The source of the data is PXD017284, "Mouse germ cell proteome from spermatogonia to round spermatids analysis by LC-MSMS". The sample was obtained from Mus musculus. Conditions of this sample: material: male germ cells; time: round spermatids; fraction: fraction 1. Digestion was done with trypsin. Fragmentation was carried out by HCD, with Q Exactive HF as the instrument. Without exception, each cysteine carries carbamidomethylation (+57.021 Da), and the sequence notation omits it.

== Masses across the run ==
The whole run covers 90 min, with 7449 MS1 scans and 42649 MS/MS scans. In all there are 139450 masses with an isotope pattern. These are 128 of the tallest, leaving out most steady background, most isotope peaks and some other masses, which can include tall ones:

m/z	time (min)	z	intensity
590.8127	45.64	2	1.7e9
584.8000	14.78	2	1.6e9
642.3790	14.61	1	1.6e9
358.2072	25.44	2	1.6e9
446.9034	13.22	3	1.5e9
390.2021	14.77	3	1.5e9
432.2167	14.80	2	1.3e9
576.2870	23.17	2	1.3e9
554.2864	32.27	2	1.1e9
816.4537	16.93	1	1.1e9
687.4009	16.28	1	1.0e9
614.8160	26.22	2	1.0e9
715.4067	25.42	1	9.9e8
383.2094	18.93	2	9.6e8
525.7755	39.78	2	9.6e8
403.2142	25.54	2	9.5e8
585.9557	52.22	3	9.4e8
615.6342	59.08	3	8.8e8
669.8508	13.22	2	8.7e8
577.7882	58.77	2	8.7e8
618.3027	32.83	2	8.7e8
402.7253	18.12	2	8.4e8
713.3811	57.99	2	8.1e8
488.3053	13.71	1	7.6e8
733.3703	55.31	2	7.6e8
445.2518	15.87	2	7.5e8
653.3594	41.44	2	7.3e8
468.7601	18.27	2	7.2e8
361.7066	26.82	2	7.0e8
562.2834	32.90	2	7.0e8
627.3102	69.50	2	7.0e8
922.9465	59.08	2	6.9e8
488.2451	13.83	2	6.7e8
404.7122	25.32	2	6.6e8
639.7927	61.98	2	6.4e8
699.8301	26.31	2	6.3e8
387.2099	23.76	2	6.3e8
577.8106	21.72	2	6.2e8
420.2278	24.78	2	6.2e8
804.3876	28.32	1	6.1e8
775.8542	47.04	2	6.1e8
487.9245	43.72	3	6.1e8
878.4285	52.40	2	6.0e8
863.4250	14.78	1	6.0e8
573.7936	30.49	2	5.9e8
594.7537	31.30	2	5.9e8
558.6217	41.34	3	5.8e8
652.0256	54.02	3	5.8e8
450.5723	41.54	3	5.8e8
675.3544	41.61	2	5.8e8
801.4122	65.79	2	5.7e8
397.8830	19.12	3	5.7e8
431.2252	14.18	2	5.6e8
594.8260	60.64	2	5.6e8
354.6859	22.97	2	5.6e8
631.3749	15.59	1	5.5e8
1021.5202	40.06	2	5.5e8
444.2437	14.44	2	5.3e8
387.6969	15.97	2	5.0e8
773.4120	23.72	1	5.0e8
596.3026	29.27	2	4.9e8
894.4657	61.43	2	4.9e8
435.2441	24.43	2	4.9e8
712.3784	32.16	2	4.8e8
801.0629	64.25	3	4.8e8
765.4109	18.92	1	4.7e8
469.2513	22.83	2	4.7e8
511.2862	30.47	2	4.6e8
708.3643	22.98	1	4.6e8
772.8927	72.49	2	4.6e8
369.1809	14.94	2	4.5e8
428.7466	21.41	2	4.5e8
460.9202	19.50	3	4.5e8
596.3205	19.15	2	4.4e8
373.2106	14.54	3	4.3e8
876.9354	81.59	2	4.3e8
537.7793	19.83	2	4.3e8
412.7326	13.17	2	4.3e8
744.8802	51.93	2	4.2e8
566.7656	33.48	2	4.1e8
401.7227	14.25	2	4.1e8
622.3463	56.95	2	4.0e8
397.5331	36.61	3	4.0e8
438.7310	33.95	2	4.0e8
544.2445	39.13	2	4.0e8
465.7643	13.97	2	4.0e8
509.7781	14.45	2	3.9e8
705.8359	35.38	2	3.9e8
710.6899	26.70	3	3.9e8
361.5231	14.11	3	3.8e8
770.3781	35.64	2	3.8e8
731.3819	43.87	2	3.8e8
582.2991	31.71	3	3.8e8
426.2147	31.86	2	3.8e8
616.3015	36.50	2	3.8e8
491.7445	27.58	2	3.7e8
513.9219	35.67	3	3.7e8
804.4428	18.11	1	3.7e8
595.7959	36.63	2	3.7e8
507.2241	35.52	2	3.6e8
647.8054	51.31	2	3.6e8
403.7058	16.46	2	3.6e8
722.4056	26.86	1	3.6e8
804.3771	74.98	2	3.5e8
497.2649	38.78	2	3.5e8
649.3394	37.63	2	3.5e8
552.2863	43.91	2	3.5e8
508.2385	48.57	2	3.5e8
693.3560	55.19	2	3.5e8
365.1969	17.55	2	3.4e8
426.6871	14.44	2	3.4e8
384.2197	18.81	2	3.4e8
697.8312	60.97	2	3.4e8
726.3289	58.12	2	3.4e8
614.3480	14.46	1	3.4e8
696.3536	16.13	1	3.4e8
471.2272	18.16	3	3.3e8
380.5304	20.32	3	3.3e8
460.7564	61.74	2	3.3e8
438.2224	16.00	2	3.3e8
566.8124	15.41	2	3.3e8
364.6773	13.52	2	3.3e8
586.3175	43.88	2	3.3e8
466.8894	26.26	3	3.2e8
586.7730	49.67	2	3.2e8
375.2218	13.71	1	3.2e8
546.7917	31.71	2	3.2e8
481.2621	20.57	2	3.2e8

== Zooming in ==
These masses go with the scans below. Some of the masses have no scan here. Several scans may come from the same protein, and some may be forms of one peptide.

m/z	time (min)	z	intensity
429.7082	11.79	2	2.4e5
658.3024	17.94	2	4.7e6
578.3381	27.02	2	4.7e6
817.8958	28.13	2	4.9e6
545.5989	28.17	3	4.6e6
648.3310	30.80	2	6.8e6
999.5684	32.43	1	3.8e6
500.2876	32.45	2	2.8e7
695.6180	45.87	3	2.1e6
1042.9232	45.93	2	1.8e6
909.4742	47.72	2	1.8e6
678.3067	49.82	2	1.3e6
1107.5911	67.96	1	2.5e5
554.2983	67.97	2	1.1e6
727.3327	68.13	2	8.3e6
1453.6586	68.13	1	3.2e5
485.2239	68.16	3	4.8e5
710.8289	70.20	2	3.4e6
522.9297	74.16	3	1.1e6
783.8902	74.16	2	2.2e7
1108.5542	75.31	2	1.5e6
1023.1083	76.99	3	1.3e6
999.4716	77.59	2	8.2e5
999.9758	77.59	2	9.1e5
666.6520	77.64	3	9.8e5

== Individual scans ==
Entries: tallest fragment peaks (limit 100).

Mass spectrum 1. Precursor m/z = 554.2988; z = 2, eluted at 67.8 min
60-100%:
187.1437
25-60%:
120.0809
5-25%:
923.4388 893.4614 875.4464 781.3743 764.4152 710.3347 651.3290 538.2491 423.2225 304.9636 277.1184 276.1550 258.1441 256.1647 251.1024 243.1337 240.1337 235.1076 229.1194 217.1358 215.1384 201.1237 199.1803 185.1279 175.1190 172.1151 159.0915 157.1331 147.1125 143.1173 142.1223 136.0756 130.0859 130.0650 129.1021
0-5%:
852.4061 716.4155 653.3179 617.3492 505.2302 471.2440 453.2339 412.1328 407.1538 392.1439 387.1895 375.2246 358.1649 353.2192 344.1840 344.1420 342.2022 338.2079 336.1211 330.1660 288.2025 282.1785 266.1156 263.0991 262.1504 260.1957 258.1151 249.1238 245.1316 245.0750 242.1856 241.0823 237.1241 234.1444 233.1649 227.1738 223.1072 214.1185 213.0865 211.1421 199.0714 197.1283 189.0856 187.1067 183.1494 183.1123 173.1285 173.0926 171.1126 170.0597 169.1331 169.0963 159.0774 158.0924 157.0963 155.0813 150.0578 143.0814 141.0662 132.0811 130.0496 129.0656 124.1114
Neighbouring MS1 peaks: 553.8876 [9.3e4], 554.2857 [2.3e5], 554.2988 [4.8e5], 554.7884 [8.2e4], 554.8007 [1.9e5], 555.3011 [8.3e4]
Hits:
1. TIELIDFEK (99%)
Source protein: DNA-directed RNA polymerase III subunit RPC2 (Polr3b, P59470)
Peak labels:
147.1125: y1
276.1550: y2
423.2225: y3
538.2491: y4
651.3290: y5
764.4152: y6
893.4614: y7
215.1384: b2
344.1840: b3
129.1021: y1-H2O
130.0859: y1-NH3
258.1441: y2-H2O
875.4464: y7-H2O
197.1283: b2-H2O
187.1437: a2
199.1803: LI-CO internal
201.1237: ID-CO internal
227.1738: LI internal
229.1194: ID internal
243.1337: IE internal
249.1238: FE-CO internal
277.1184: FE internal
342.2022: LID internal
392.1439: DFE internal
471.2440: ELID internal
505.2302: IDFE internal
120.0809: imm F

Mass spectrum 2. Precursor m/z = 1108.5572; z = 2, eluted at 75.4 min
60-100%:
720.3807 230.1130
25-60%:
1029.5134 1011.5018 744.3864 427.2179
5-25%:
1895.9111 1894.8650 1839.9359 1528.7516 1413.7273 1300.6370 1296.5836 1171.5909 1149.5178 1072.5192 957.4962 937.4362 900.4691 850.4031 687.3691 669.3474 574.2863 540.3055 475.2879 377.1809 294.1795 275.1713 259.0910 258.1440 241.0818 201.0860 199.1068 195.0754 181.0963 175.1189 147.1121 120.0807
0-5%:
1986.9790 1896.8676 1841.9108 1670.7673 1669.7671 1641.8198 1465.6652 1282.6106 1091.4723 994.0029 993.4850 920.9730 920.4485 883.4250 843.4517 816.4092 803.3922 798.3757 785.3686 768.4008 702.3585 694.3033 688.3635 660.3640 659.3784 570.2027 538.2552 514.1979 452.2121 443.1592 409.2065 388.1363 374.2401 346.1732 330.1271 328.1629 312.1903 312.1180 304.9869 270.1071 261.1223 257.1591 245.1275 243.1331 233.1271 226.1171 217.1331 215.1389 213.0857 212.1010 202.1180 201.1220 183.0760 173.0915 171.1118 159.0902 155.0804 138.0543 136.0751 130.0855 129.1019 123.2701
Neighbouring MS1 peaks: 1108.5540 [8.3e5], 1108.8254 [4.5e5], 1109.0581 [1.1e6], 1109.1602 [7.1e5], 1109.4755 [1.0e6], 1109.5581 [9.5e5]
Hits:
1. TQFPTLDIEVDGGVGPDTVQK (99%)
Source protein: Ribulose-phosphate 3-epimerase (Rpe, Q8VEE0)
Peak labels:
147.1121: y1
275.1713: y2
374.2401: y3
475.2879: y4
687.3691: y6
744.3864: y7
843.4517: y8
900.4691: y9
957.4962: y10
1072.5192: y11
1171.5909: y12
1300.6370: y13
1413.7273: y14
1528.7516: y15
1641.8198: y16
1839.9359: y18
1986.9790: y19
994.0029: y19++
230.1130: b2
377.1809: b3
688.3635: b6
803.3922: b7
129.1019: y1-H2O
130.0855: y1-NH3
257.1591: y2-H2O
258.1440: y2-NH3
669.3474: y6-H2O
1282.6106: y13-H2O
212.1010: b2-H2O
213.0857: b2-NH3
785.3686: b7-H2O
202.1180: a2
155.0804: GP internal
171.1118: PT-CO internal
181.0963: PT-H2O internal
199.1068: PT internal
201.1220: TV internal
215.1389: TL internal
217.1331: FP-CO internal
243.1331: IE internal
245.1275: FP internal
270.1071: GPD internal
294.1795: PTL-H2O internal
312.1903: PTL internal
328.1629: FPT-H2O internal
346.1732: FPT internal
427.2179: PTLD internal
540.3055: PTLDI internal
120.0807: imm F

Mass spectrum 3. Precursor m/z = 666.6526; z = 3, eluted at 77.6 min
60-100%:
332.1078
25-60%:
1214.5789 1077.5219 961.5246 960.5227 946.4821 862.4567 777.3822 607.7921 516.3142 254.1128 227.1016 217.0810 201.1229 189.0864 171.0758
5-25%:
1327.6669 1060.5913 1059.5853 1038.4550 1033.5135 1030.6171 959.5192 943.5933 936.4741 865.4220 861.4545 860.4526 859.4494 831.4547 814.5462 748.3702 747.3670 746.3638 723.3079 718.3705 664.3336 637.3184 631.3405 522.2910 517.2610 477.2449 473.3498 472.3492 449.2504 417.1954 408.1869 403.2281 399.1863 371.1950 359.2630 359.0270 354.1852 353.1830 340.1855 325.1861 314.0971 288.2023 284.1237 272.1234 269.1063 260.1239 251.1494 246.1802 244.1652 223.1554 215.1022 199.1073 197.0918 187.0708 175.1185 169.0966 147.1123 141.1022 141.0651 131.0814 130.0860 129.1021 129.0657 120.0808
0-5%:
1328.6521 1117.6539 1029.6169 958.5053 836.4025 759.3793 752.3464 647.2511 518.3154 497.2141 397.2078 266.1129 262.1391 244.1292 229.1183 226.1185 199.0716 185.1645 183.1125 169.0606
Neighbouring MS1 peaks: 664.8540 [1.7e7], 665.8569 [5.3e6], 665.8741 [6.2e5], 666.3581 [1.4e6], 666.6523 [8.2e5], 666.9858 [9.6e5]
Hits:
1. TDDIPELHMDLSDIVER (99%)
Source protein: Ubiquitin carboxyl-terminal hydrolase 32 (Usp32, F8VPZ3)
Peak labels:
175.1185: y1
403.2281: y3
516.3142: y4
631.3405: y5
718.3705: y6
831.4547: y7
946.4821: y8
1077.5219: y9
1214.5789: y10
607.7921: y10++
1327.6669: y11
664.3336: y11++
777.3822: y13++
217.0810: b2
332.1078: b3
199.0716: b2-H2O
314.0971: b3-H2O
189.0864: a2
340.1855: IPE internal
477.2449: PELH internal
497.2141: LHMD internal
723.3079: PELHMD internal

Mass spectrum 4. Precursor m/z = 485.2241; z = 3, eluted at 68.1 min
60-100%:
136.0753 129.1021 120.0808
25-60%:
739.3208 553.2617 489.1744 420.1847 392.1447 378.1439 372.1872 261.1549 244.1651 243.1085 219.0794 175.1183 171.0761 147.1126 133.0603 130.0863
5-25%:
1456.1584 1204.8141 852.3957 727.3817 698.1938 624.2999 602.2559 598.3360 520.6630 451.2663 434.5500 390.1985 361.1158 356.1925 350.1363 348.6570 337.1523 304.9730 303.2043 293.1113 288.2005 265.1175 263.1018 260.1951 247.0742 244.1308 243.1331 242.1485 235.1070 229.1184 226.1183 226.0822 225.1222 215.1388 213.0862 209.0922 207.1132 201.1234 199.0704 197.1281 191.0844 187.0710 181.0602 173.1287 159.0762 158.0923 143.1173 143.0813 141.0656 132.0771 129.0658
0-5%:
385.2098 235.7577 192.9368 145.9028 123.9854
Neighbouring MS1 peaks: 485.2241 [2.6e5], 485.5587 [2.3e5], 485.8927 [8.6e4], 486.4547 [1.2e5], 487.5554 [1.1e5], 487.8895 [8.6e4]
Hits:
1. DMNQILDAYENK (99%)
Source protein: Tryptophan--tRNA ligase, cytoplasmic (Wars1, P32921)
Peak labels:
147.1126: y1
261.1549: y2
390.1985: y3
553.2617: y4
624.2999: y5
739.3208: y6
852.3957: y7
247.0742: b2
361.1158: b3
489.1744: b4
602.2559: b5
129.1021: y1-H2O
130.0863: y1-NH3
244.1308: y2-NH3
372.1872: y3-H2O
219.0794: a2
350.1363: DAY internal
356.1925: NQI internal
136.0753: imm Y

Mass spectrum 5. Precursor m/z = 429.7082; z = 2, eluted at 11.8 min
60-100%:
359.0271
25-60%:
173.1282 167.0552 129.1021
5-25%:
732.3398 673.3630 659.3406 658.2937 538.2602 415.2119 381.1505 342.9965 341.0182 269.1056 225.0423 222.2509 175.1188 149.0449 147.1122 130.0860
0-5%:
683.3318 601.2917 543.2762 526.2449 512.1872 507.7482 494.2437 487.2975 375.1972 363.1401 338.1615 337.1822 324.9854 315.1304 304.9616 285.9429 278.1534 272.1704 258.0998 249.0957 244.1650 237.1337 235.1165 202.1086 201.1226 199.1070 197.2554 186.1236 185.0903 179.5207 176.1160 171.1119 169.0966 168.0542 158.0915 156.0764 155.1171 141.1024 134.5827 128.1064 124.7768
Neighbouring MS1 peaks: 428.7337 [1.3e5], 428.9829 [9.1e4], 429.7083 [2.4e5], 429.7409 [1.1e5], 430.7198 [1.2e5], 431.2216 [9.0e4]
Hits:
1. TVDQHMK (98%)
Source protein: Transcriptional regulator QRICH1 (Qrich1, Q3UA37)
Peak labels:
147.1122: y1
278.1534: y2
415.2119: y3
543.2762: y4
658.2937: y5
201.1226: b2
129.1021: y1-H2O
130.0860: y1-NH3
526.2449: y4-NH3
173.1282: a2

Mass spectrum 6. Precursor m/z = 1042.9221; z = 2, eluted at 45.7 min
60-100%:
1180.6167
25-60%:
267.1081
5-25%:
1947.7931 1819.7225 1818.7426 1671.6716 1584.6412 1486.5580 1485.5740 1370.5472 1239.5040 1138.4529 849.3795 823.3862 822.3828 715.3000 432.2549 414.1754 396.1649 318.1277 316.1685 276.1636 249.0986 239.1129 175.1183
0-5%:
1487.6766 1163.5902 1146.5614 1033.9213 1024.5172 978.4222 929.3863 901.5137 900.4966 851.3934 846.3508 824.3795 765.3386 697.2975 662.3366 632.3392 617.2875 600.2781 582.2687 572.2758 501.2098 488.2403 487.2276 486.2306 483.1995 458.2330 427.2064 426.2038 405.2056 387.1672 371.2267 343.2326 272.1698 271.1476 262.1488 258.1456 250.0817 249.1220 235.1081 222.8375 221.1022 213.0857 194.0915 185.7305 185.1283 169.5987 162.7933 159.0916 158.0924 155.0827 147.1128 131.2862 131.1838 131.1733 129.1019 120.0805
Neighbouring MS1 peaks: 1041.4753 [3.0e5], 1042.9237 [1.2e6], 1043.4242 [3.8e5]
Hits:
1. HEFSVDMTCEGCAEAVSR (99%)
Source protein: Copper transport protein ATOX1 (Atox1, O08997)
Peak labels:
175.1183: y1
262.1488: y2
432.2549: y4
632.3392: y6
849.3795: y8
978.4222: y9
1138.4529: y10
1239.5040: y11
1370.5472: y12
1485.5740: y13
1584.6412: y14
1671.6716: y15
1818.7426: y16
1947.7931: y17
267.1081: b2
414.1754: b3
501.2098: b4
600.2781: b5
715.3000: b6
846.3508: b7
158.0924: y1-NH3
249.0986: b2-H2O
396.1649: b3-H2O
483.1995: b4-H2O
582.2687: b5-H2O
697.2975: b6-H2O
929.3863: b8-H2O
239.1129: a2
1033.9213: parent-H2O++
235.1081: FS internal
258.1456: AVS internal
120.0805: imm F

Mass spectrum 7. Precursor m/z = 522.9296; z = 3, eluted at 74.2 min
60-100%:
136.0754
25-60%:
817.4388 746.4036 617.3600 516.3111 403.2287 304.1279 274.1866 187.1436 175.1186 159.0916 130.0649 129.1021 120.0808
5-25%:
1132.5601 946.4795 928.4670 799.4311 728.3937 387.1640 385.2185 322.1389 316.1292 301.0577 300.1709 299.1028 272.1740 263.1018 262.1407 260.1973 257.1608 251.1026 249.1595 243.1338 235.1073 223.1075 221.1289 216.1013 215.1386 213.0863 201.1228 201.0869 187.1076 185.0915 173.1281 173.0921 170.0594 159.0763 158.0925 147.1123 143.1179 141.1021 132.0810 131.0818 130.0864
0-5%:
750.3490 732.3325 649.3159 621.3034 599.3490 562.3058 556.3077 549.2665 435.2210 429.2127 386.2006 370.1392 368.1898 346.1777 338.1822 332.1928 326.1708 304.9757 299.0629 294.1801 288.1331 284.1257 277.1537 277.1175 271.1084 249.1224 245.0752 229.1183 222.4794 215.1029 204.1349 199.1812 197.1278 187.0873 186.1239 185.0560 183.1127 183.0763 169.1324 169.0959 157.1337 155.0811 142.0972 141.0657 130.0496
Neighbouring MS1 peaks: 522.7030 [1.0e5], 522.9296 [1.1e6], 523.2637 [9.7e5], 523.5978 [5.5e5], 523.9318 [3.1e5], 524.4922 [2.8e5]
Hits:
1. ASYIWEAETLEVR (99%)
Source protein: Dynein axonemal assembly factor 6 (Dnaaf6, Q3KNI6)
Peak labels:
175.1186: y1
274.1866: y2
403.2287: y3
516.3111: y4
617.3600: y5
746.4036: y6
817.4388: y7
946.4795: y8
1132.5601: y9
159.0763: b2
322.1389: b3
435.2210: b4
621.3034: b5
750.3490: b6
158.0925: y1-NH3
257.1608: y2-NH3
385.2185: y3-H2O
386.2006: y3-NH3
599.3490: y5-H2O
728.3937: y6-H2O
799.4311: y7-H2O
928.4670: y8-H2O
141.0657: b2-H2O
304.1279: b3-H2O
732.3325: b6-H2O
131.0818: a2
173.0921: EA-CO internal
183.0763: EA-H2O internal
187.1436: TL-CO internal
197.1278: TL-H2O internal
201.0869: EA internal
201.1228: EV-CO internal
215.1386: TL internal
223.1075: SY-CO internal
229.1183: EV internal
243.1338: LE internal
249.1595: YI-CO internal
251.1026: SY internal
272.1740: IW-CO internal
277.1537: YI internal
288.1331: WE-CO internal
300.1709: IW internal
316.1292: WE internal
387.1640: WEA internal
429.2127: IWE internal
136.0754: imm Y
159.0916: imm W

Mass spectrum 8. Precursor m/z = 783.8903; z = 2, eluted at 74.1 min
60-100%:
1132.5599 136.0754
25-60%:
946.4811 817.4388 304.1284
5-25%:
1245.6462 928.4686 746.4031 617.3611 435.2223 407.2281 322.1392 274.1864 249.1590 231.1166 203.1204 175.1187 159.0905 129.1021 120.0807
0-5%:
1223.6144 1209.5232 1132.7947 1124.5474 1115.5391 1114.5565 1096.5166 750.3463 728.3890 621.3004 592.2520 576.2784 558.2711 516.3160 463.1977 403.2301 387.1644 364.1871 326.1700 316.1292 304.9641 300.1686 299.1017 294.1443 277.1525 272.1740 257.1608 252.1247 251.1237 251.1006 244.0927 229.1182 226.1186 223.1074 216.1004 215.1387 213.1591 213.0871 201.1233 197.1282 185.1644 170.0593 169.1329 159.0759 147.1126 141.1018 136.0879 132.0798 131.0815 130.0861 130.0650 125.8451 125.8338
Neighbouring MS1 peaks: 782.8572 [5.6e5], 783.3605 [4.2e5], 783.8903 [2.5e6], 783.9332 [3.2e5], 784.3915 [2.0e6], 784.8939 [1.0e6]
The same neutral mass as scan 7, at another charge and at about the same time. Shared peaks include scan 7's y2, y3, y4, y5, y6, y7, y8 and y9.
Hits:
1. ASYIWEAETLEVR (99%)
Source protein: Dynein axonemal assembly factor 6 (Dnaaf6, Q3KNI6)
Peak labels:
175.1187: y1
274.1864: y2
403.2301: y3
516.3160: y4
617.3611: y5
746.4031: y6
817.4388: y7
946.4811: y8
1132.5599: y9
1245.6462: y10
159.0759: b2
322.1392: b3
435.2223: b4
621.3004: b5
750.3463: b6
257.1608: y2-NH3
728.3890: y6-H2O
928.4686: y8-H2O
1114.5565: y9-H2O
1115.5391: y9-NH3
558.2711: y9-NH3++
304.1284: b3-H2O
131.0815: a2
294.1443: a3
407.2281: a4
197.1282: TL-H2O internal
201.1233: EV-CO internal
215.1387: TL internal
223.1074: SY-CO internal
229.1182: EV internal
249.1590: YI-CO internal
251.1006: SY internal
272.1740: IW-CO internal
277.1525: YI internal
300.1686: IW internal
316.1292: WE internal
364.1871: SYI internal
387.1644: WEA internal
136.0754: imm Y
159.0905: imm W

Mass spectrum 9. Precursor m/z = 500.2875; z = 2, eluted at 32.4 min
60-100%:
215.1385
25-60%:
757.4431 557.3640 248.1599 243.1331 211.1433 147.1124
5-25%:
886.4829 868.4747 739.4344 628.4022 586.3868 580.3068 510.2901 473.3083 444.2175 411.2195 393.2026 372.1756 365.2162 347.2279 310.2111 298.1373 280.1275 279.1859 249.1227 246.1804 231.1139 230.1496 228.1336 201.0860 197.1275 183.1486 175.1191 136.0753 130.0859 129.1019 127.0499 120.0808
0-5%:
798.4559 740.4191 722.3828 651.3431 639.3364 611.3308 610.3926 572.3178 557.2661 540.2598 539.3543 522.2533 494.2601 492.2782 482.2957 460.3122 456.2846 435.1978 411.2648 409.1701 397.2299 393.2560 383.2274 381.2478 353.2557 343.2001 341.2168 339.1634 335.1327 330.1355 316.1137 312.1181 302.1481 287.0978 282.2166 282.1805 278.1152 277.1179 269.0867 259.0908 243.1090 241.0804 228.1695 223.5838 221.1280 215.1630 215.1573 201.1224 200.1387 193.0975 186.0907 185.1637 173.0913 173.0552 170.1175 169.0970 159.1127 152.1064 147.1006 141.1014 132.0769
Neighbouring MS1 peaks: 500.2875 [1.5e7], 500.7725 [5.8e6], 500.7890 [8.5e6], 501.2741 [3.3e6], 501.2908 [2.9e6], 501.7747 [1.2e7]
Hits:
1. LEEAPLVTK (99%)
Source protein: Tether containing UBX domain for GLUT4 (Aspscr1, Q8VBT9)
Peak labels:
147.1124: y1
248.1599: y2
347.2279: y3
460.3122: y4
557.3640: y5
279.1859: y5++
628.4022: y6
757.4431: y7
886.4829: y8
243.1331: b2
372.1756: b3
540.2598: b5
129.1019: y1-H2O
130.0859: y1-NH3
230.1496: y2-H2O
539.3543: y5-H2O
610.3926: y6-H2O
739.4344: y7-H2O
740.4191: y7-NH3
868.4747: y8-H2O
522.2533: b5-H2O
215.1385: a2
141.1014: AP-CO internal
169.0970: AP internal
173.0913: EA-CO internal
183.1486: PL-CO internal
201.0860: EA internal
201.1224: VT internal
211.1433: PL internal
241.0804: EE-H2O internal
259.0908: EE internal
280.1275: EAP-H2O internal
282.1805: APL internal
298.1373: EAP internal
310.2111: PLV internal
381.2478: APLV internal
411.2195: EAPL internal

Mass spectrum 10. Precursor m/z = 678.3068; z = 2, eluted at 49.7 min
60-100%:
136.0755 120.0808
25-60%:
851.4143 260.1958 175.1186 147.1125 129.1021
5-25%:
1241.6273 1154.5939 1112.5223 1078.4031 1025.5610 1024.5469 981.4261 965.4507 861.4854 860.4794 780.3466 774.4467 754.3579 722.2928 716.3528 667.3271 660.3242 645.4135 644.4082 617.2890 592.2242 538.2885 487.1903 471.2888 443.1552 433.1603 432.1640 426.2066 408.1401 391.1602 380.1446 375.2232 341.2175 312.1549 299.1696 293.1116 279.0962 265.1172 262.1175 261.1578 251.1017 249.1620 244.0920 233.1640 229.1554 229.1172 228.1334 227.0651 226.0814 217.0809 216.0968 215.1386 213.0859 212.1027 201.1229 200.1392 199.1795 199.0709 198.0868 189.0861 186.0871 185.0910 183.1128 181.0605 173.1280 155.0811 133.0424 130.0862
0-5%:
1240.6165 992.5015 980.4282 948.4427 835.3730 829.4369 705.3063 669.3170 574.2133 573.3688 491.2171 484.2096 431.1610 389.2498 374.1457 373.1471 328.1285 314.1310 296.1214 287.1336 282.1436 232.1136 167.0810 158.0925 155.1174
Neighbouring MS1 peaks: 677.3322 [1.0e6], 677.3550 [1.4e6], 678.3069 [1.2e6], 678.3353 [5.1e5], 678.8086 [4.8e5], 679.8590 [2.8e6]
Hits:
1. QDFNPSEYDLK (99%)
Source protein: Tether containing UBX domain for GLUT4 (Aspscr1, Q8VBT9)
Peak labels:
147.1125: y1
260.1958: y2
375.2232: y3
538.2885: y4
667.3271: y5
754.3579: y6
851.4143: y7
426.2066: y7++
965.4507: y8
1112.5223: y9
244.0920: b2
391.1602: b3
129.1021: y1-H2O
130.0862: y1-NH3
226.0814: b2-H2O
227.0651: b2-NH3
373.1471: b3-H2O
487.1903: b4-H2O
1078.4031: b9-H2O
216.0968: a2
167.0810: PS-H2O internal
185.0910: PS internal
189.0861: SE-CO internal
199.0709: SE-H2O internal
212.1027: NP internal
217.0809: SE internal
229.1172: DL internal
251.1017: YD-CO internal
262.1175: FN internal
265.1172: EY-CO internal
279.0962: YD internal
293.1116: EY internal
296.1214: PSE-H2O internal
314.1310: PSE internal
380.1446: SEY internal
408.1401: EYD internal
592.2242: PSEYD internal
705.3063: PSEYDL internal
120.0808: imm F
136.0755: imm Y
Further peaks fit a co-eluting peptide: ISEYSEAAITIR, charge 2, m/z 676.85; its peaks: y1 175.1186, b2 201.1229, y3 389.2498, y5 573.3688, y6 644.4082, y8 860.4794

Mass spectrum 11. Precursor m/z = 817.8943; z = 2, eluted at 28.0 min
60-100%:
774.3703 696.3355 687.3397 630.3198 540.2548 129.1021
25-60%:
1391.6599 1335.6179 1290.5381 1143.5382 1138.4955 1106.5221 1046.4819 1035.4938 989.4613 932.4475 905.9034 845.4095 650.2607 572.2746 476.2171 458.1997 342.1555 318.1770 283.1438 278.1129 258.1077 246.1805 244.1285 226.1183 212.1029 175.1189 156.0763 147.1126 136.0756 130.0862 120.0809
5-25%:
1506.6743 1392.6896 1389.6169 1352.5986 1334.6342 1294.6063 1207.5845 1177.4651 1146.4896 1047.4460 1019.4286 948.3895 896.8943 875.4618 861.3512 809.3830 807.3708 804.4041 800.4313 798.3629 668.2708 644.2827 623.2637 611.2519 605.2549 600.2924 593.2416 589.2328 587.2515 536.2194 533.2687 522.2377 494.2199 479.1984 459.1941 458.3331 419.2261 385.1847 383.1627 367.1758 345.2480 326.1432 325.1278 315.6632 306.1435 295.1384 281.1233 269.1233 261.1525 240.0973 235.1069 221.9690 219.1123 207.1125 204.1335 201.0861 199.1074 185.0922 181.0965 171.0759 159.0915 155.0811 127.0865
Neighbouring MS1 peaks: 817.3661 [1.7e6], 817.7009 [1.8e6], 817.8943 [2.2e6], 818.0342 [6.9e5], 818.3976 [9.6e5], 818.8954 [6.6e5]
Hits:
1. KDPSTACCQELVVK (99%)
Source protein: Dynein axonemal assembly factor 6 (Dnaaf6, Q3KNI6)
Peak labels:
147.1126: y1
246.1805: y2
345.2480: y3
458.3331: y4
875.4618: y7
1035.4938: y8
1106.5221: y9
1207.5845: y10
1294.6063: y11
1391.6599: y12
696.3355: y12++
1506.6743: y13
244.1285: b2
600.2924: b6
1177.4651: b10
589.2328: b10++
1290.5381: b11
1389.6169: b12
129.1021: y1-H2O
130.0862: y1-NH3
226.1183: b2-H2O
809.3830: parent-NH3++

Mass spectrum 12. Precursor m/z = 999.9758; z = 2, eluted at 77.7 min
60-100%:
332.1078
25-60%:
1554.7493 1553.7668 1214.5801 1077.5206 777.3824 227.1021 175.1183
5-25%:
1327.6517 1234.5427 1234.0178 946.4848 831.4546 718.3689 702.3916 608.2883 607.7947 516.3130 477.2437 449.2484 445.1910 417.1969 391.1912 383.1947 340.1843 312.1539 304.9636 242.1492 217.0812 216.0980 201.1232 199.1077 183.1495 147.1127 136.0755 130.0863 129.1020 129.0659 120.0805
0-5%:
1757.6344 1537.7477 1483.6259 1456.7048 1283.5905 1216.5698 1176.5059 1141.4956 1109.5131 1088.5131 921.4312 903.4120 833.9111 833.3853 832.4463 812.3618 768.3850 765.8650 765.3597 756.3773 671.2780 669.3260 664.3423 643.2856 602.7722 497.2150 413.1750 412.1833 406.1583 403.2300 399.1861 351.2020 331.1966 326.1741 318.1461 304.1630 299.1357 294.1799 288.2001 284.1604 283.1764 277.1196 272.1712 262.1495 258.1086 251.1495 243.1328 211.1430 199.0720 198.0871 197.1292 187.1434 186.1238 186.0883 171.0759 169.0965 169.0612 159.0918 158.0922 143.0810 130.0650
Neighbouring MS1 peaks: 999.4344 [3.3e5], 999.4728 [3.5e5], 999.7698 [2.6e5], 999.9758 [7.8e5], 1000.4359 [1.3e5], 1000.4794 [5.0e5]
Hits:
1. TDDIPELHMDLSDIVER as its M+1 isotope (99%)
Source protein: Ubiquitin carboxyl-terminal hydrolase 32 (Usp32, F8VPZ3)
Peak labels:
175.1183: y1
304.1630: y2
403.2300: y3
516.3130: y4
718.3689: y6
831.4546: y7
946.4848: y8
1077.5206: y9
1214.5801: y10
607.7947: y10++
1327.6517: y11
664.3423: y11++
1456.7048: y12
1553.7668: y13
777.3824: y13++
217.0812: b2
332.1078: b3
445.1910: b4
671.2780: b6
921.4312: b8
158.0922: y1-NH3
768.3850: y13-H2O++
199.0720: b2-H2O
903.4120: b8-H2O
417.1969: a4
183.1495: IP-CO internal
199.1077: PE-CO internal
201.1232: LS internal
211.1430: IP internal
227.1021: PE internal
243.1328: EL internal
251.1495: LH internal
340.1843: IPE internal
477.2437: PELH internal
497.2150: LHMD internal
608.2883: PELHM internal

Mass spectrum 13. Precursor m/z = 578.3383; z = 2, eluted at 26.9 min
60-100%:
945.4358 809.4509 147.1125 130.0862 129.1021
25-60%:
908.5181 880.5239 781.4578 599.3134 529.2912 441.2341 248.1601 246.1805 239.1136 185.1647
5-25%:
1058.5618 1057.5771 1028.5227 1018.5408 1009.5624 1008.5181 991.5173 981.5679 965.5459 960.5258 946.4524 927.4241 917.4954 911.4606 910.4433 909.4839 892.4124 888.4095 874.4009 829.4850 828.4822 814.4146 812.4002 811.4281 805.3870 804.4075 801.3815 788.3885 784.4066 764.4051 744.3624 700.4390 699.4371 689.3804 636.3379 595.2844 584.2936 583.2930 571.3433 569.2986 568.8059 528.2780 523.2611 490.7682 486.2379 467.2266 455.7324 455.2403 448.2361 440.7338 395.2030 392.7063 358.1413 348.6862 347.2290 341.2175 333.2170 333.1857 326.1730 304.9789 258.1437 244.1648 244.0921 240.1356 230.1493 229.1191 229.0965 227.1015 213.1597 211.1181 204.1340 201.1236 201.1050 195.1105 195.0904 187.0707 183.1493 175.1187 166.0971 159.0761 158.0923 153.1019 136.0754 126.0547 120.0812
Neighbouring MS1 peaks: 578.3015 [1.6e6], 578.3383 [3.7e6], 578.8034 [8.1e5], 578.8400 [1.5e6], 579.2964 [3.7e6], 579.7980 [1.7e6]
Against scan 9, this peptide measures about 156.10 Da heavier. Shared peaks include scan 9's y1, y2 and y3. Moved by the same mass: scan 9's b3 to 528.2780 (b4 here).
Hits:
1. RLEEAPLVTK (99%)
Source protein: Tether containing UBX domain for GLUT4 (Aspscr1, Q8VBT9)
Peak labels:
147.1125: y1
248.1601: y2
347.2290: y3
528.2780: b4
599.3134: b5
348.6862: b6++
809.4509: b7
908.5181: b8
1009.5624: b9
129.1021: y1-H2O
130.0862: y1-NH3
230.1493: y2-H2O
981.5679: y9-H2O
781.4578: a7
880.5239: a8

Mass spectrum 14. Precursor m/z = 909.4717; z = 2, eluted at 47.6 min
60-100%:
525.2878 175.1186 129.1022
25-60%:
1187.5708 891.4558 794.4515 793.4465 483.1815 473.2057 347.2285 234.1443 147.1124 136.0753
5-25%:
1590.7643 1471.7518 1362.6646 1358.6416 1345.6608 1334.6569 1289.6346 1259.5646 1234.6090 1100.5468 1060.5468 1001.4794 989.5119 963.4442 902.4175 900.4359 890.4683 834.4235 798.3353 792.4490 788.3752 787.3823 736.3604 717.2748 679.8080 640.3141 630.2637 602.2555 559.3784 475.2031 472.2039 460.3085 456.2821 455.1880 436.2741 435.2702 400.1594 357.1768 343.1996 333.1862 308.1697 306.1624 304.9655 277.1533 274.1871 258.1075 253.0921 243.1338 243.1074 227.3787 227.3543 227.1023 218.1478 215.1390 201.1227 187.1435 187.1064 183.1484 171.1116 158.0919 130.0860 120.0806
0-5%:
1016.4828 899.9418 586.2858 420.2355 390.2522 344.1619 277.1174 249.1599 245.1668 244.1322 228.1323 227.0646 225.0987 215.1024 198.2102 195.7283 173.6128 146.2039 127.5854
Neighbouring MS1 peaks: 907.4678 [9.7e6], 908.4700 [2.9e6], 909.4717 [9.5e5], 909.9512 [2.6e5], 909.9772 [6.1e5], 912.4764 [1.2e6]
Hits:
1. KVDIQSSAGEEDVLLSK (99%)
Source protein: Ubiquitin carboxyl-terminal hydrolase 32 (Usp32, F8VPZ3)
Peak labels:
147.1124: y1
234.1443: y2
347.2285: y3
460.3085: y4
559.3784: y5
989.5119: y9
1060.5468: y10
1234.6090: y12
1362.6646: y13
1590.7643: y15
343.1996: b3
456.2821: b4
1259.5646: b12
1358.6416: b13
736.3604: b14++
129.1022: y1-H2O
130.0860: y1-NH3
1345.6608: y13-NH3
787.3823: y15-NH3++
258.1075: AGE internal
357.1768: DIQ internal

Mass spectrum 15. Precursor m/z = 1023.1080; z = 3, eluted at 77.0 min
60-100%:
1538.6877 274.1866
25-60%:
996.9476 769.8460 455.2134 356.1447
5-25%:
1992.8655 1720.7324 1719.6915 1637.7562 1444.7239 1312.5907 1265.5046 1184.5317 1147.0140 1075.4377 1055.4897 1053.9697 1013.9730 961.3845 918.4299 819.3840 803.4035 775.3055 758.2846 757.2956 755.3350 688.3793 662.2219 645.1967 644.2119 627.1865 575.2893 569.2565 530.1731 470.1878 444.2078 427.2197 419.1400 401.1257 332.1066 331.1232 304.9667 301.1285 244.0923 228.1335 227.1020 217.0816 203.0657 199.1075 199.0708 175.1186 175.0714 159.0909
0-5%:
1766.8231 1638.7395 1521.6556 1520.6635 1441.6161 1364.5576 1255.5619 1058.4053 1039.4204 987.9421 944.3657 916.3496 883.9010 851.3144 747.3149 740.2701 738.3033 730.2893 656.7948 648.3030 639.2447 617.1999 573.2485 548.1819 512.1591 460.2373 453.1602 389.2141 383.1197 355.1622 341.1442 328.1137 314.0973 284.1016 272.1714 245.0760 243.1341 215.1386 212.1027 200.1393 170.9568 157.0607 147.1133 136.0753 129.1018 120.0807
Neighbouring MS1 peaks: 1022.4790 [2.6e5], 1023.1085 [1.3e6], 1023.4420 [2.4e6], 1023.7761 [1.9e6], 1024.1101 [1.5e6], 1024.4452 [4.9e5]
Hits:
1. SDESENIWNPEEVPEGAEHDDIWDVR (99%)
Source protein: Dynein axonemal assembly factor 6 (Dnaaf6, Q3KNI6)
Peak labels:
175.1186: y1
274.1866: y2
389.2141: y3
575.2893: y4
688.3793: y5
803.4035: y6
918.4299: y7
1055.4897: y8
1184.5317: y9
1255.5619: y10
1312.5907: y11
656.7948: y11++
1441.6161: y12
1538.6877: y13
769.8460: y13++
1637.7562: y14
819.3840: y14++
883.9010: y15++
1992.8655: y17
996.9476: y17++
1053.9697: y18++
1147.0140: y19++
203.0657: b2
332.1066: b3
419.1400: b4
548.1819: b5
662.2219: b6
775.3055: b7
961.3845: b8
1075.4377: b9
1520.6635: y13-H2O
1521.6556: y13-NH3
987.9421: y17-H2O++
314.0973: b3-H2O
401.1257: b4-H2O
530.1731: b5-H2O
644.2119: b6-H2O
645.1967: b6-NH3
757.2956: b7-H2O
758.2846: b7-NH3
944.3657: b8-NH3
1058.4053: b9-NH3
175.0714: a2
747.3149: a7
199.0708: ES-H2O internal
199.1075: PE-CO internal
200.1393: NI-CO internal
212.1027: NP internal
217.0816: ES internal
227.1020: PE internal
228.1335: NI internal
244.0923: EN internal
245.0760: DE internal
301.1285: WN internal
331.1232: SEN internal
341.1442: NPE internal
355.1622: PEGA internal
356.1447: PEE internal
444.2078: SENI internal
455.2134: PEEV internal
470.1878: NPEE internal
159.0909: imm W

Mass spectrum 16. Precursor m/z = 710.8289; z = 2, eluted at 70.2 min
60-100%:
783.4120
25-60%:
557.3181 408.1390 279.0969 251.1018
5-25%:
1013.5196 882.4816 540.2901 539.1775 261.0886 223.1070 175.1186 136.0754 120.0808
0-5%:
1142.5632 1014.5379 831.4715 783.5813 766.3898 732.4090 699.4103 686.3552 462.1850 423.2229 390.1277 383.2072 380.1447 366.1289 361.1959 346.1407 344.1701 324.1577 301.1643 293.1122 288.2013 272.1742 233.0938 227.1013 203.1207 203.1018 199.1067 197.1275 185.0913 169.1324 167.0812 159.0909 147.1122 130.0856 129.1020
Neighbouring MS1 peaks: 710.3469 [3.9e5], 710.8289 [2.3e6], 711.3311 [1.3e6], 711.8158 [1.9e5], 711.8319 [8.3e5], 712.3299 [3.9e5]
Hits:
1. DYEMVPEPVWR (99%)
Source protein: Ubiquitin carboxyl-terminal hydrolase 32 (Usp32, F8VPZ3)
Peak labels:
175.1186: y1
361.1959: y2
557.3181: y4
686.3552: y5
783.4120: y6
882.4816: y7
1013.5196: y8
1142.5632: y9
279.0969: b2
408.1390: b3
539.1775: b4
344.1701: y2-NH3
540.2901: y4-NH3
766.3898: y6-NH3
383.2072: y6-H2O++
261.0886: b2-H2O
390.1277: b3-H2O
251.1018: a2
380.1447: a3
169.1324: VP-CO internal
197.1275: VP internal
199.1067: PE-CO internal
227.1013: PE internal
293.1122: YE internal
423.2229: VPEP internal
136.0754: imm Y
159.0909: imm W

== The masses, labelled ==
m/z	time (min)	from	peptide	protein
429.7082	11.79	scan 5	TVDQHMK	Qrich1
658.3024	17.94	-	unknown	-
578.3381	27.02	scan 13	RLEEAPLVTK	Aspscr1
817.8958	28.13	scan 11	KDPSTACCQELVVK	Dnaaf6
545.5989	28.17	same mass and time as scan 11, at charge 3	KDPSTACCQELVVK	Dnaaf6
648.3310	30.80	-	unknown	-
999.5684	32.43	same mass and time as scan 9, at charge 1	LEEAPLVTK	Aspscr1
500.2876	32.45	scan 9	LEEAPLVTK	Aspscr1
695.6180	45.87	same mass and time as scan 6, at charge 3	HEFSVDMTCEGCAEAVSR	Atox1
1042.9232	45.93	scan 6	HEFSVDMTCEGCAEAVSR	Atox1
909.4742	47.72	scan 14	KVDIQSSAGEEDVLLSK	Usp32
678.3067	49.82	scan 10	QDFNPSEYDLK	Aspscr1
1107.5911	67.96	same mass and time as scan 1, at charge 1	TIELIDFEK	Polr3b
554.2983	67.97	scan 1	TIELIDFEK	Polr3b
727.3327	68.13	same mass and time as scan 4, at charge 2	DMNQILDAYENK	Wars1
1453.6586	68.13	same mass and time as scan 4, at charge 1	DMNQILDAYENK	Wars1
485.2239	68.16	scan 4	DMNQILDAYENK	Wars1
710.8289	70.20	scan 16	DYEMVPEPVWR	Usp32
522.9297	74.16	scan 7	ASYIWEAETLEVR	Dnaaf6
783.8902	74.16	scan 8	ASYIWEAETLEVR	Dnaaf6
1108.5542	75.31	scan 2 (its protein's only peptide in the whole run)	TQFPTLDIEVDGGVGPDTVQK	Rpe (rests on one peptide)
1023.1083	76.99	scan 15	SDESENIWNPEEVPEGAEHDDIWDVR	Dnaaf6
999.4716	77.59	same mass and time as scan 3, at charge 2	TDDIPELHMDLSDIVER	Usp32
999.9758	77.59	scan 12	TDDIPELHMDLSDIVER as its M+1 isotope	Usp32
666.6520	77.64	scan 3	TDDIPELHMDLSDIVER	Usp32

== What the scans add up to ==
- Scans 3, 12, 14 and 16: 3 peptides of Ubiquitin carboxyl-terminal hydrolase 32 (Usp32, F8VPZ3). These scans cover residues 305-321, 558-568 and 1344-1360 of its 1604 residues.
- Scans 7, 8, 11 and 15: 3 peptides of Dynein axonemal assembly factor 6 (Dnaaf6, Q3KNI6). These scans cover residues 87-112, 137-150 and 194-206 of its 218 residues.
- Scans 9, 10 and 13: 3 peptides of Tether containing UBX domain for GLUT4 (Aspscr1, Q8VBT9). These scans cover residues 43-53 and 361-370 of its 550 residues.